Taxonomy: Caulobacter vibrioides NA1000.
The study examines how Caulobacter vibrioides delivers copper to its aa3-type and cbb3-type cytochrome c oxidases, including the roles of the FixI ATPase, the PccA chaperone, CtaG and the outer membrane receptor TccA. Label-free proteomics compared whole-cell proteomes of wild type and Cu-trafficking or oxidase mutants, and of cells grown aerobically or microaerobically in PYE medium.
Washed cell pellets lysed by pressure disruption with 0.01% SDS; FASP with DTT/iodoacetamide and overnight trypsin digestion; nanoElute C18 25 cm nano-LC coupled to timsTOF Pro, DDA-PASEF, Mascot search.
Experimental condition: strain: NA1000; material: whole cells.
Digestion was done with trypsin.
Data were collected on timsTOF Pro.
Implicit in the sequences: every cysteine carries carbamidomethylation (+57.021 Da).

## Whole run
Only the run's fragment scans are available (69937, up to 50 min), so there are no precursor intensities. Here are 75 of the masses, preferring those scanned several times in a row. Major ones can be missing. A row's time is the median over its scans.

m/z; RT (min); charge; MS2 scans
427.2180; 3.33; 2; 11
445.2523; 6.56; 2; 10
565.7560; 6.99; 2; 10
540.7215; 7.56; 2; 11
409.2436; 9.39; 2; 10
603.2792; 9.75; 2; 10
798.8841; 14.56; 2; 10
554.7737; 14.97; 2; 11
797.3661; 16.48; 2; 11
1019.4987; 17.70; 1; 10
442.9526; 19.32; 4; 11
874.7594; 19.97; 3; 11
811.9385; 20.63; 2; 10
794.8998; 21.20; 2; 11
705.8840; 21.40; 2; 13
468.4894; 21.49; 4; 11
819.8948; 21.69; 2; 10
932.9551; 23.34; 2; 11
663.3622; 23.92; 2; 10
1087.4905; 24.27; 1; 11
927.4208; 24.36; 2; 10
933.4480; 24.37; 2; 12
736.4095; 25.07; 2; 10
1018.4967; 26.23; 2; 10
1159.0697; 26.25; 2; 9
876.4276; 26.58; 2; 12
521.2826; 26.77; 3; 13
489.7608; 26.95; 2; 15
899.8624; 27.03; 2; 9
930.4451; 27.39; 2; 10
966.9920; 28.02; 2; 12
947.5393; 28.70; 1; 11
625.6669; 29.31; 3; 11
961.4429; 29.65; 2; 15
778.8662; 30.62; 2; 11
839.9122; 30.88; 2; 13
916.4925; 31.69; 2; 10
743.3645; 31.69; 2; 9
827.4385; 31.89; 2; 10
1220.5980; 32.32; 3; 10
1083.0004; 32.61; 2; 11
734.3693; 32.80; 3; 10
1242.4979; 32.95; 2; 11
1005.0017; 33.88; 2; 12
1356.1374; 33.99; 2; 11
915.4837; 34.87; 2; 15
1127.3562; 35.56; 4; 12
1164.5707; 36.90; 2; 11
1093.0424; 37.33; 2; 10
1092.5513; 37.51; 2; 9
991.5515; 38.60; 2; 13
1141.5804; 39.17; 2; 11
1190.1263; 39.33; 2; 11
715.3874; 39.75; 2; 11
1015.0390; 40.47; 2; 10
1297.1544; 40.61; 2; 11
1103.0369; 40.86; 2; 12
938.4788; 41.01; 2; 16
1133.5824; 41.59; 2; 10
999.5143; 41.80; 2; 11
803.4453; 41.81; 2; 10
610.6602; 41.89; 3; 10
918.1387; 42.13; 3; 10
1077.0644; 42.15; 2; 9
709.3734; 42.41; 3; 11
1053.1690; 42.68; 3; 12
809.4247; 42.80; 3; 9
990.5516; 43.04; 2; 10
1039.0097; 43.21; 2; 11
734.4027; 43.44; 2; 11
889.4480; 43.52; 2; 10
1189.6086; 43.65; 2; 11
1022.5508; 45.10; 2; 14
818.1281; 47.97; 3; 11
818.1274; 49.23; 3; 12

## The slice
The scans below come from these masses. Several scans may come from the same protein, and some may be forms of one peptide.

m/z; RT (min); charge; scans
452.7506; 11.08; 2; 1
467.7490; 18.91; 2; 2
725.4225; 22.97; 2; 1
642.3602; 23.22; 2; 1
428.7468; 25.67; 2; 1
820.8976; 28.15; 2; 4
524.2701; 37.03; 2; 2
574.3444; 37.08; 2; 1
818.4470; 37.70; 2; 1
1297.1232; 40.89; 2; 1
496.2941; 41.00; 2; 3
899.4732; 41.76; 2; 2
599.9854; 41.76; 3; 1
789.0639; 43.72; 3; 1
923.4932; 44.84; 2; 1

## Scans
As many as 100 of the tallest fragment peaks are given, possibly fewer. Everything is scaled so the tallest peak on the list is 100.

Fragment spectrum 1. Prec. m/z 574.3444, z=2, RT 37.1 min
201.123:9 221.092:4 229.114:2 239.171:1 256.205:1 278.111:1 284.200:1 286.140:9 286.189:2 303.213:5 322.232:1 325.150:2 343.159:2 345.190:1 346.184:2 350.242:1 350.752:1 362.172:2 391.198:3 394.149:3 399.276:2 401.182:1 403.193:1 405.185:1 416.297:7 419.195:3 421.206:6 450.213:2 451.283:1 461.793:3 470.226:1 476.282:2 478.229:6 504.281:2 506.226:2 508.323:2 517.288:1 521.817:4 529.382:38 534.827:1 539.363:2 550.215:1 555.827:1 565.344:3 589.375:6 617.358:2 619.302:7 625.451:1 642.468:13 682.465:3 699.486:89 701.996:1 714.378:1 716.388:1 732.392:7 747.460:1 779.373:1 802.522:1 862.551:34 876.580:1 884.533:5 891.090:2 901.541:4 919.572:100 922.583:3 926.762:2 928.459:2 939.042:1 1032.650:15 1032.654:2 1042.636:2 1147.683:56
Peaks accounted for: y2 +KR 303.213, y3 +L 416.297, y4 +L 529.382, y5 +L 642.468, y6 +G 699.486, y6^2+ 350.242, y7 +Y 862.551, y8 +G 919.572, y9 +L 1032.654, b2 +DL 229.114, b3 +G 286.140, b5 +YG 506.226, b6 +L 619.302, b7 +L 732.392, y2-NH3 286.189, y3-NH3 399.276, y6-NH3 682.465, y9-NH3^2+ 508.323, b7-H2O 714.378, a2 201.123, a5 478.229, p-H2O^2+ 565.344, p 1147.683, int GY 221.092, int GYG 278.111, int LGYG 391.198
Candidate sequences:
1) DLGYGLLLKR [secure, 99%]
From: Cytochrome bd-type quinol oxidase, subunit 1 cydA (cydA, A0A0H3C6B6)

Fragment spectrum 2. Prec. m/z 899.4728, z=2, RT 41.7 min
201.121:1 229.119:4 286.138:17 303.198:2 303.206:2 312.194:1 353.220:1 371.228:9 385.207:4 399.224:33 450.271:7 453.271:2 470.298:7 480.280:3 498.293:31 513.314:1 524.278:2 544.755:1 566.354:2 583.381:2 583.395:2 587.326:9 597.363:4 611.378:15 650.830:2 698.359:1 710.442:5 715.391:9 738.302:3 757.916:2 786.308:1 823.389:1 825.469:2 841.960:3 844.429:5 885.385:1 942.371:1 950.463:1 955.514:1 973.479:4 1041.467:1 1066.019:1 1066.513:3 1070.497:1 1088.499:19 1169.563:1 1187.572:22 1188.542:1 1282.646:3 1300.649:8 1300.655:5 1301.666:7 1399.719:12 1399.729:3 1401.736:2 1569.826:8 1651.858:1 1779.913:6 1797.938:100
Peaks accounted for: y3 +GVK 303.206, y4 +F 450.271, y5 +H 587.326, y6 +Q 715.391, y7 +E 844.429, y8 +E 973.479, y9 +D 1088.499, y9^2+ 544.755, y10 +V 1187.572, y11 +I 1300.655, y11^2+ 650.830, y12 +V 1399.719, y14 +GL 1569.826, y15^2+ +L 841.960, b2 +DL 229.119, b3 +G 286.138, b4 +L 399.224, b5 +V 498.293, b6 +I 611.378, b7 +V 710.442, b8 +D 825.469, y6-NH3 698.359, y9-H2O 1070.497, y10-H2O 1169.563, y11-H2O 1282.646, b5-H2O 480.280, a2 201.121, a4 371.228, a5 470.298, a6 583.381, p 1797.938, y11 13C 1301.666
Candidate sequences:
1) DLGLVIVDEEQHFGVK [secure, 99%]
From: Transcription-repair-coupling factor (mfd, A0A0H3C9F5)

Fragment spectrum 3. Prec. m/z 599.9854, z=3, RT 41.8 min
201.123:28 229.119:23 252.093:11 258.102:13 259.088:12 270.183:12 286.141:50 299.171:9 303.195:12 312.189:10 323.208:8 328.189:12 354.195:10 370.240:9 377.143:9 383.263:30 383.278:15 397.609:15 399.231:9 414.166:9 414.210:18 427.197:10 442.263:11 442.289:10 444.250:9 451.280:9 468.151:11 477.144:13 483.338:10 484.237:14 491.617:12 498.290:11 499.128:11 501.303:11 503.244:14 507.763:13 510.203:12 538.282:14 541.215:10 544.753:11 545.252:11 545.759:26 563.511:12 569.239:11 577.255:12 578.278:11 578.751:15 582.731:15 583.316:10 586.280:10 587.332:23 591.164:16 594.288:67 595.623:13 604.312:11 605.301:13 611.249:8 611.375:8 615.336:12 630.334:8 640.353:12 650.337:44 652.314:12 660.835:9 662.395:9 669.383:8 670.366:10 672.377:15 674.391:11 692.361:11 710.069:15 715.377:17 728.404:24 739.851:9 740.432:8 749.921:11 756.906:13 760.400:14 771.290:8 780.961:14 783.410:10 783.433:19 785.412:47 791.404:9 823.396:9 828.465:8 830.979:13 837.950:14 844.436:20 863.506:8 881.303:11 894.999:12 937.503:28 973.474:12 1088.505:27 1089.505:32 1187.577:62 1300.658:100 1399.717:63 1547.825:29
Same neutral mass as scan 2, at another charge and at about the same time. The peaks in common include that scan's y6, y7, y8, y9, y9^2+, y10, y11 and y12.
Peaks accounted for: y5 587.332, y6 +Q 715.377, y7 +E 844.436, y8 +E 973.474, y9 +D 1088.505, y9^2+ 544.753, y10 +V 1187.577, y10^2+ 594.288, y11 +I 1300.658, y12 +V 1399.717, y13^2+ +L 756.906, y14^2+ +G 785.412, b2 +DL 229.119, b3 +G 286.141, b4 +L 399.231, b5 +V 498.290, b6 +I 611.375, y7-NH3^2+ 414.210, b13-NH3^2+ 739.851, a2 201.123, int GLV 270.183, int IVD 328.189, int LGLV 383.263, y9^2+ 13C 545.252, y9 13C 1089.505
Candidate sequences:
1) DLGLVIVDEEQHFGVK [secure, 99%]
From: Transcription-repair-coupling factor (mfd, A0A0H3C9F5)

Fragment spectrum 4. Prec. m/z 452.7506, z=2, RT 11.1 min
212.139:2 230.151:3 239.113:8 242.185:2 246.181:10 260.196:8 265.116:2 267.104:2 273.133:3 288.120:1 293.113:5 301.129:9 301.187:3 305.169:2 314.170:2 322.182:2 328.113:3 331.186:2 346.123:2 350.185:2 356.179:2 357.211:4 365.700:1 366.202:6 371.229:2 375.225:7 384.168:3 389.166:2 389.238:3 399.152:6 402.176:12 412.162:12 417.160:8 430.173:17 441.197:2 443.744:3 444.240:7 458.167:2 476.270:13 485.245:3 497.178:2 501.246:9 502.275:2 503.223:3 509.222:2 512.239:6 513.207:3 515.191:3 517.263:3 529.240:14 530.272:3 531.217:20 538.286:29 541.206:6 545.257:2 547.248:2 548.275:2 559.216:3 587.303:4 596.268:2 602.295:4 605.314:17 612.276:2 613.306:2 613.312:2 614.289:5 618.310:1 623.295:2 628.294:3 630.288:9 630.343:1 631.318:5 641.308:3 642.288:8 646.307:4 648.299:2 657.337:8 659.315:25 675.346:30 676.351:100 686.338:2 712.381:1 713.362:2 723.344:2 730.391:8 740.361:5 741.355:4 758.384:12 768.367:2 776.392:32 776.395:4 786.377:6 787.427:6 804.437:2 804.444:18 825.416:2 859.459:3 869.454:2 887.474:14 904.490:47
Peaks accounted for: y2 +VK 246.181, y3 +E 375.225, y4 +Y 538.286, y5 +H 675.346, y6 +T 776.395, b2 +KT 230.151, b4 +HY 530.272, b5 +E 659.315, b6 +V 758.384, y3-H2O 357.211, y5-H2O 657.337, b2-H2O 212.139, b3-NH3 350.185, b5-H2O 641.308, b5-NH3 642.288, b6-NH3 741.355, a4 502.275, a5 631.318, a6 730.391, p-H2O^2+ 443.744, p 904.490, int THY-H2O 384.168, int THY 402.176, int HYE-H2O 412.162, int HYE 430.173, int HYEV 529.240, int THYE 531.217
Candidate sequences:
1) KTHYEVK [probable, 90%]
From: Cytochrome bd-type quinol oxidase, subunit 1 cydA (cydA, A0A0H3C6B6)
Likely also present: TKAESELK, 2+, precursor 453.25. Ions: y2 260.196, b3 301.187, y3 389.238, y4 476.270, b5 517.263, y5 605.314, b6 646.307, y6 676.351, y7 804.444

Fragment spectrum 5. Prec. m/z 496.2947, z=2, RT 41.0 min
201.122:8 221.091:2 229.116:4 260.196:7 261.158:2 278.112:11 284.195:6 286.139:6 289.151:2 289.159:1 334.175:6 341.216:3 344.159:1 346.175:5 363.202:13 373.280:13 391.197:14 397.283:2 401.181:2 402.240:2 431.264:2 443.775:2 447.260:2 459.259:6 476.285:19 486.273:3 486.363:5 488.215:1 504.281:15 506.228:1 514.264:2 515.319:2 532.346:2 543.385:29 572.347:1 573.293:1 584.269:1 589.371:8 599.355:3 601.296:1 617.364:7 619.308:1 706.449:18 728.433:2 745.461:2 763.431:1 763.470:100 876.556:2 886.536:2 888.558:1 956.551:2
Relative to scan 1, the neutral mass is about 156.10 Da lighter. Shared peaks include scan 1's b2, b3, b5 and b6. Shifted by that mass: scan 1's y3 to 260.196 (y2 here), y4 to 373.280 (y3 here), y5 to 486.363 (y4 here), y6 to 543.385 (y5 here), y7 to 706.449 (y6 here).
Peaks accounted for: y2 +LK 260.196, y3 +L 373.280, y4 +L 486.363, y5 +G 543.385, y6 +Y 706.449, y7 +G 763.470, y8 +L 876.556, b2 +DL 229.116, b3 +G 286.139, b5 +YG 506.228, b6 +L 619.308, b5-H2O 488.215, b6-H2O 601.296, a2 201.122, int GY 221.091, int GYG 278.112, int GLL 284.195, int LGY 334.175, int LGYG 391.197, int GLLL 397.283, int YGLL 447.260
Candidate sequences:
1) DLGYGLLLK [secure, 99%]
From: Cytochrome bd-type quinol oxidase, subunit 1 cydA (cydA, A0A0H3C6B6)

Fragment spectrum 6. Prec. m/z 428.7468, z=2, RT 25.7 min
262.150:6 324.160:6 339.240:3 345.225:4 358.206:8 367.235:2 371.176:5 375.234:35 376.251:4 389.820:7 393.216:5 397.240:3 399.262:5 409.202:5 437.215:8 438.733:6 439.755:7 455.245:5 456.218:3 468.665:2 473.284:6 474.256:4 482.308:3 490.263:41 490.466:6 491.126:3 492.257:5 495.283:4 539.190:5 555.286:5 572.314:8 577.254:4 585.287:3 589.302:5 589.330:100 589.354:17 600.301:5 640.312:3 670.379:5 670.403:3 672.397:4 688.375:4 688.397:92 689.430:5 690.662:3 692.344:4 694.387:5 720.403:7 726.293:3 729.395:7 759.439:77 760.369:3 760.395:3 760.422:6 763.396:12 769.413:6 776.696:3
Peaks accounted for: y2 +SR 262.150, y3 +L 375.234, y4 +D 490.263, y5 +V 589.330, y6 +V 688.397, y7 +A 759.439, b4 367.235, y3-NH3 358.206, y6-H2O 670.379, a4 339.240
Candidate sequences:
1) PAVVDLSR [secure, 99%]
From: Cytochrome bd-type quinol oxidase, subunit 1 cydA (cydA, A0A0H3C6B6)

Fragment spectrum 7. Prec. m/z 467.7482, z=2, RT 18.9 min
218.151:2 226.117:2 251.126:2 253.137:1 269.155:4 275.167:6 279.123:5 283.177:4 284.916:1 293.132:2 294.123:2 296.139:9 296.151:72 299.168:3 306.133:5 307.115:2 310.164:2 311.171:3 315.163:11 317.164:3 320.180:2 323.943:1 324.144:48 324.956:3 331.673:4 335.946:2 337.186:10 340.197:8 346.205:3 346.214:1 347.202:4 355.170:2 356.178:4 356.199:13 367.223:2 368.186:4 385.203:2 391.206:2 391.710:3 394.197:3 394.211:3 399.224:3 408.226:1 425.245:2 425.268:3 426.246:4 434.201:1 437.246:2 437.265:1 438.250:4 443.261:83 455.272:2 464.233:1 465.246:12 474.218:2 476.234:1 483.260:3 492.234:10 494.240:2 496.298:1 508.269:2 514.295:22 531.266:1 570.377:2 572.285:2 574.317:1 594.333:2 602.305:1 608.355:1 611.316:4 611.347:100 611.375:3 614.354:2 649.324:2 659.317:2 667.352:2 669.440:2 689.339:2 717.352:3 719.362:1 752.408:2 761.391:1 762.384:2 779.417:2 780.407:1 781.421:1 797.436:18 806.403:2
Peaks accounted for: y2 +AK 218.151, y3 +G 275.167, y4 +A 346.205, y5 +P 443.261, y6 +A 514.295, y7 +P 611.347, y8 +W 797.436, y8^2+ 399.224, b2 +HW 324.144, b4 +PA 492.234, b7 +PAG 717.352, y7-NH3 594.333, y8-NH3 780.407, b2-H2O 306.133, b4-H2O 474.218, a2 296.151, int PAG 226.117, int PAPA 337.186, int PAPAGA 465.246
Candidate sequences:
1) HWPAPAGAK [secure, 99%]
From: Succinate dehydrogenase iron-sulfur subunit (CCNA_03641, A0A0H3CC40)

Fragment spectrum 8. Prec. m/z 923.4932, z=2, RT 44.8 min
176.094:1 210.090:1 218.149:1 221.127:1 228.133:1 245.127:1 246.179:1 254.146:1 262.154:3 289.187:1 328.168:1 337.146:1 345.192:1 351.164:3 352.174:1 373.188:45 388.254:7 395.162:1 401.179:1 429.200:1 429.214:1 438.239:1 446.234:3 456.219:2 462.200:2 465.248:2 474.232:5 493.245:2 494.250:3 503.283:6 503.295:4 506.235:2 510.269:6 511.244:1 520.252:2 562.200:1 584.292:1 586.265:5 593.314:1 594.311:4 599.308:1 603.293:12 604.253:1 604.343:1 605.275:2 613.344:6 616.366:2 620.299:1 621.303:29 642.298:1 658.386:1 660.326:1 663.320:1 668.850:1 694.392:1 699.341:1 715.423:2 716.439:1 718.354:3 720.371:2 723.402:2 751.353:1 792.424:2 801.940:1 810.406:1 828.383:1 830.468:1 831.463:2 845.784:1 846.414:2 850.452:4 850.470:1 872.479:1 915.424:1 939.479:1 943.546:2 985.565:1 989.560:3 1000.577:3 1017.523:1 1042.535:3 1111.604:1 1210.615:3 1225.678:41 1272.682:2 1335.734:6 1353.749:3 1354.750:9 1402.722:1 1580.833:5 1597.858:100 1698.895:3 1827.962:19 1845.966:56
Peaks accounted for: y2 +AK 218.149, y4 +LG 388.254, y5 +D 503.283, y6 +I 616.366, y8 +DV 830.468, y9 +L 943.546, y10 +G 1000.577, y12 +PQ 1225.678, y12^2+ 613.344, y13 +Q 1353.749, y15 +PF 1597.858, y16 +T 1698.895, b4 493.245, b5 +Q 621.303, b6 +P 718.354, b7 +Q 846.414, y11-NH3 1111.604, y12-H2O^2+ 604.343, y13-H2O 1335.734, y13-NH3^2+ 668.850, y15-NH3 1580.833, b3-H2O 328.168, b5-H2O 603.293, a2 221.127, a4 465.248, p 1845.966, int PF 245.127, int PFQ 373.188, int TPFQ 474.232
Candidate sequences:
1) FTPFQPQGLDVIDLGAK [secure, 99%]
From: Transcription-repair-coupling factor (mfd, A0A0H3C9F5)

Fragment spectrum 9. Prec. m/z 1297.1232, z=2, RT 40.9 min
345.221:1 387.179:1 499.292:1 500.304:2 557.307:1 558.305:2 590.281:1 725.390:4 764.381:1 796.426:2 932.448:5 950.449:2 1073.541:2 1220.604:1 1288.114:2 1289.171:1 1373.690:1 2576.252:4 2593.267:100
Peaks accounted for: y3 +VAR 345.221, y5 +PD 557.307, y8 +PYD 932.448, b7 764.381, b9 +DA 950.449, p-H2O^2+ 1288.114
Candidate sequences:
1) GDTLYLTDAPGGGMQIAPYDPDVAR [uncertain, 60%]
From: SpoVT-AbrB family transcription factor, phd antitoxin (phd, A0A0H3CF14), if the peptide is right
Likely also present: TTTQSAGEITGNVLFYNAPEPLNR, 2+, precursor 1297.15. Ions: b6 590.281, y6 725.390, y9 1073.541, y10 1220.604, b14 1373.690

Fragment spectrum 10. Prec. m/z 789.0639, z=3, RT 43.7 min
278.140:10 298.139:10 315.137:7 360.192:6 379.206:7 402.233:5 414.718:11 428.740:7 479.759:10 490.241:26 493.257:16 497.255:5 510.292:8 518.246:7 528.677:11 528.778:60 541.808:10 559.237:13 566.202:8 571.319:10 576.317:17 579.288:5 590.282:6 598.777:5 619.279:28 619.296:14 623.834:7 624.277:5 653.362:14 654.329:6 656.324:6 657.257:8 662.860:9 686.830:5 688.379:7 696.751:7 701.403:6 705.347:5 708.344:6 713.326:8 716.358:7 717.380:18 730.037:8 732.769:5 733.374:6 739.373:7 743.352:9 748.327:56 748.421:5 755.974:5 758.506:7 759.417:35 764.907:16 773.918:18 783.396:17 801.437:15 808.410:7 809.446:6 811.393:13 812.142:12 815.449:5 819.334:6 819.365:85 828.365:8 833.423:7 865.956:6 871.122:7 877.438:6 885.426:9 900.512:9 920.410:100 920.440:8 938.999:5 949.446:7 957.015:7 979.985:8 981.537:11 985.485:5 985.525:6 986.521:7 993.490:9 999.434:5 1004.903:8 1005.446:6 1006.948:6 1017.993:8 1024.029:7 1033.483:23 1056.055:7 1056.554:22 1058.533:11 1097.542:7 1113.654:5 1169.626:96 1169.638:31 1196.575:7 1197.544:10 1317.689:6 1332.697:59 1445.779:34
Peaks accounted for: y3 +WER 490.241, y4 +E 619.279, y5 +E 748.327, y6 +A 819.365, y7 +T 920.410, y8 +L 1033.483, y9 +Y 1196.575, y9^2+ 598.777, b6 688.379, b7 +A 759.417, b8^2+ +P 428.740, b9 +E 985.525, b9^2+ 493.257, b10 +A 1056.554, b10^2+ 528.778, b11 +L 1169.626, b12 +Y 1332.697, b13 +L 1445.779, b14^2+ +T 773.918, b15^2+ +A 809.446, b11-H2O^2+ 576.317, b14-H2O^2+ 764.907, p-NH3^3+ 783.396, int APE 298.139, b9 13C 986.521
Candidate sequences:
1) SAYRPLAPEALYLTAEEWER [secure, 99%]
From: Transcription-repair-coupling factor (mfd, A0A0H3C9F5)

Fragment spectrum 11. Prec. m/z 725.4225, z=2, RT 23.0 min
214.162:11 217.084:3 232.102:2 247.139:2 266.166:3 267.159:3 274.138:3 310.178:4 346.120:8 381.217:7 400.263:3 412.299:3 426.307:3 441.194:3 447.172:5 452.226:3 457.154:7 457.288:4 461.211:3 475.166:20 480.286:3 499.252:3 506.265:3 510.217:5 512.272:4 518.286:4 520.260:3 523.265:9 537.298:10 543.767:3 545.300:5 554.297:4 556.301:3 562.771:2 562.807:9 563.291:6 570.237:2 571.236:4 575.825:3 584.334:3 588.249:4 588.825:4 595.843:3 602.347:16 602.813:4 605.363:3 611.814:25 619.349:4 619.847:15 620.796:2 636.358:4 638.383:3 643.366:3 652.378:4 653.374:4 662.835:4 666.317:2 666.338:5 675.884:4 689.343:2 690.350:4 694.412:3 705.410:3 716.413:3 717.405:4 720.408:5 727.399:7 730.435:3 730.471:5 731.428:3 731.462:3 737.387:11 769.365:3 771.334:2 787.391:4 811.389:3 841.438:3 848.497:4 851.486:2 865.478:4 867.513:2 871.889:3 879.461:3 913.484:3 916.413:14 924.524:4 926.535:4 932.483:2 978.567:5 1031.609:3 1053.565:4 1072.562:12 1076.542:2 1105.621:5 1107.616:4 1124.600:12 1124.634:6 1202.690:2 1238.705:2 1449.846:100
Peaks accounted for: y6 602.347, y7 +K 730.435, y8 +H 867.513, y9 +G 924.524, y10 +E 1053.565, y11 +A 1124.600, y11^2+ 562.807, y12^2+ +L 619.349, y13^2+ +L 675.884, b7 720.408, b8 +K 848.497, b13^2+ 652.378, y4-H2O 400.263, y6-H2O 584.334, y10-H2O^2+ 518.286, y11-NH3^2+ 554.297, b13-H2O^2+ 643.366, p-H2O^2+ 716.413, p 1449.846
Candidate sequences:
1) VLLAEGHKPSASLK [secure, 99%]
From: DUF4908 domain-containing protein (CCNA_00546, A0A0H3C730)

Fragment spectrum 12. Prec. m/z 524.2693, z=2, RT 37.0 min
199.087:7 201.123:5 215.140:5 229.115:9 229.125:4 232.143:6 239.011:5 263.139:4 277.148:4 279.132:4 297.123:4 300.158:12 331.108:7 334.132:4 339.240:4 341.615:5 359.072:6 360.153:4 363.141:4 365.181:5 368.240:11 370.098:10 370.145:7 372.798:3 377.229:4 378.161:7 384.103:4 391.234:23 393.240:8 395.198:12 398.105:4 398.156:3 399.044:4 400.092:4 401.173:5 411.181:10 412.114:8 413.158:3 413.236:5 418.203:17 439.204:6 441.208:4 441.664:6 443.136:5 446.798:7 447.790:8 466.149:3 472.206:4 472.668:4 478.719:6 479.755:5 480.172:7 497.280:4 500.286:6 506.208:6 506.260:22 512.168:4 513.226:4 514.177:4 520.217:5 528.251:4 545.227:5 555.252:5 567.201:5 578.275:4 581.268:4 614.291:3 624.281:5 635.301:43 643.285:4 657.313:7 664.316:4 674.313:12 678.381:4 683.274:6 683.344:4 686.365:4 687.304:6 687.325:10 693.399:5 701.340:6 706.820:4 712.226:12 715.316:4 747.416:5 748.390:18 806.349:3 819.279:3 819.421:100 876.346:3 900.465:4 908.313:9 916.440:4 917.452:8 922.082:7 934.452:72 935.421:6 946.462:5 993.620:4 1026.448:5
Peaks accounted for: y3 +PFK 391.234, y4 +D 506.260, y5 +E 635.301, y6 +L 748.390, y7 +A 819.421, y8 +D 934.452, b2 +LD 229.115, b3 +A 300.158, b4 +L 413.236, b6 +ED 657.313, y8-H2O 916.440, a2 201.123, int DPF 360.153
Candidate sequences:
1) LDALEDPFK [secure, 99%]
From: Succinate dehydrogenase iron-sulfur subunit (CCNA_03641, A0A0H3CC40)

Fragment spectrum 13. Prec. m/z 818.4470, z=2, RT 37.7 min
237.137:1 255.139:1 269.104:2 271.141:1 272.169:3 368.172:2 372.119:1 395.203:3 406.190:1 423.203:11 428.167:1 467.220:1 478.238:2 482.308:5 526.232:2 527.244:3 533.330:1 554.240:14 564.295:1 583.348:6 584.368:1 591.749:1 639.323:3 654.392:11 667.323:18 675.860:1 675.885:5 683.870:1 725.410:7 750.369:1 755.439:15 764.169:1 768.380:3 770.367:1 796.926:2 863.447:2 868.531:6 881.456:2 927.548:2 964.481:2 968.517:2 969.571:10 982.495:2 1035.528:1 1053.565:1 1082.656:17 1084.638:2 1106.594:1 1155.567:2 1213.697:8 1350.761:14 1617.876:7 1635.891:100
Peaks accounted for: y2 +PR 272.169, y4 +PI 482.308, y5 +T 583.348, y6 +A 654.392, y7 +T 755.439, y8 +L 868.531, y9 +T 969.571, y10 +L 1082.656, y11 +M 1213.697, y12 +H 1350.761, y12^2+ 675.885, y13^2+ +V 725.410, b4 423.203, b5 +M 554.240, b6 +L 667.323, b7 +T 768.380, b8 +L 881.456, b9 +T 982.495, b7-H2O 750.369, b8-H2O 863.447, b9-H2O 964.481, b10-H2O 1035.528, a4 395.203, p 1635.891, int HM 269.104, int VHM 368.172
Candidate sequences:
1) ADVHMLTLTATPIPR [secure, 99%]
From: Transcription-repair-coupling factor (mfd, A0A0H3C9F5)

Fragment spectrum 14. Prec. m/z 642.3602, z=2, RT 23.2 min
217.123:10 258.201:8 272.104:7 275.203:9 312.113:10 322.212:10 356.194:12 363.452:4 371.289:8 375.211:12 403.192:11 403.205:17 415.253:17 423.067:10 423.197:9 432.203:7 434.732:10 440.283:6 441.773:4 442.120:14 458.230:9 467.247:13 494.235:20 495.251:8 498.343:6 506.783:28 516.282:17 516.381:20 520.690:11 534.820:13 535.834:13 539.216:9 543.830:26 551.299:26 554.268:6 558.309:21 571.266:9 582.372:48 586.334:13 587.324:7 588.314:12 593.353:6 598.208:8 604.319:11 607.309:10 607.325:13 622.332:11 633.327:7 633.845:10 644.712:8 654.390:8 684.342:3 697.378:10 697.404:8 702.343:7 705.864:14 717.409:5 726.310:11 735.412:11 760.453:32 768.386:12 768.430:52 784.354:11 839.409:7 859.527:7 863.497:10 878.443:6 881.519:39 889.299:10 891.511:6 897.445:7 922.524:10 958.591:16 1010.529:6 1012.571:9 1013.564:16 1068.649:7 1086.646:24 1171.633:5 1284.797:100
Peaks accounted for: y2 +KK 275.203, y5 +HGL 582.372, y6 +D 697.404, y7 +A 768.430, y8 +L 881.519, y9 +M 1012.571, y9^2+ 506.783, b4 403.205, b5 +L 516.282, b6 +A 587.324, b7 +D 702.343, b8 +H 839.409, y8-H2O 863.497, b7-H2O 684.342, p-NH3^2+ 633.845, int DHGL 423.197
Candidate sequences:
1) LGTMLADHGLKK [secure, 99%]
From: Transcription-repair-coupling factor (mfd, A0A0H3C9F5)

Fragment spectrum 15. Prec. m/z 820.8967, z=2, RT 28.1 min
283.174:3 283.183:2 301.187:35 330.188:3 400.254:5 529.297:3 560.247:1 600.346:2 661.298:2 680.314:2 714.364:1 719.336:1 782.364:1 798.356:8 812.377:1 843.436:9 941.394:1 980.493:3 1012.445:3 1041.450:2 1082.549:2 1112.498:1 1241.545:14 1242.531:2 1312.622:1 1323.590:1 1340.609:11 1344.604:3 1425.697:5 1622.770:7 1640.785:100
Peaks accounted for: y3 +PGK 301.187, y4 +V 400.254, y5 +E 529.297, y6 +A 600.346, y8 +GW 843.436, y9 +H 980.493, y12 +ACT 1312.622, y13 +L 1425.697, b5 560.247, b6 +T 661.298, b7 +H 798.356, b9 +GW 1041.450, b10 +A 1112.498, b11 +E 1241.545, b12 +V 1340.609, b13^2+ +P 719.336, y3-H2O 283.174, b12-NH3 1323.590, p-NH3^2+ 812.377, p 1640.785
Candidate sequences:
1) NTLACTHGWAEVPGK [secure, 99%]
From: Succinate dehydrogenase iron-sulfur subunit (CCNA_03641, A0A0H3CC40)

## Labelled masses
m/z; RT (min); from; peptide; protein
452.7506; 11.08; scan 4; KTHYEVK; cydA
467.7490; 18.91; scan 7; HWPAPAGAK; Succinate dehydrogenase iron-sulfur subunit (A0A0H3CC40)
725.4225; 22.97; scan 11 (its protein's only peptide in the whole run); VLLAEGHKPSASLK; DUF4908 domain-containing protein (A0A0H3C730) (rests on one peptide)
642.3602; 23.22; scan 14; LGTMLADHGLKK; mfd
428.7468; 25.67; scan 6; PAVVDLSR; cydA
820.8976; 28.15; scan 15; NTLACTHGWAEVPGK; Succinate dehydrogenase iron-sulfur subunit (A0A0H3CC40)
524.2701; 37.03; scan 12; LDALEDPFK; Succinate dehydrogenase iron-sulfur subunit (A0A0H3CC40)
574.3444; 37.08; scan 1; DLGYGLLLKR; cydA
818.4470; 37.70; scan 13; ADVHMLTLTATPIPR; mfd
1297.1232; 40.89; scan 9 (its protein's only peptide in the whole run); GDTLYLTDAPGGGMQIAPYDPDVAR (uncertain); phd, if the peptide is right (rests on one peptide)
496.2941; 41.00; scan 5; DLGYGLLLK; cydA
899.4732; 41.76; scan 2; DLGLVIVDEEQHFGVK; mfd
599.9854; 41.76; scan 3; DLGLVIVDEEQHFGVK; mfd
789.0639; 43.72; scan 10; SAYRPLAPEALYLTAEEWER; mfd
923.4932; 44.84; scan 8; FTPFQPQGLDVIDLGAK; mfd

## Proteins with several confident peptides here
- Scans 1, 4, 5 and 6: 4 peptides of Cytochrome bd-type quinol oxidase, subunit 1 cydA (cydA, A0A0H3C6B6). These scans cover residues 3-10, 282-288 and 351-360 of its 520 residues.
- Scans 2, 3, 8, 10, 13 and 14: 5 peptides of Transcription-repair-coupling factor (mfd, A0A0H3C9F5). These scans cover residues 314-333, 343-359, 406-417, 728-743 and 753-767 of its 1155 residues.
- Scans 7, 12 and 15: 3 peptides of Succinate dehydrogenase iron-sulfur subunit (CCNA_03641, A0A0H3CC40). These scans cover residues 17-25, 96-110 and 216-224 of its 260 residues.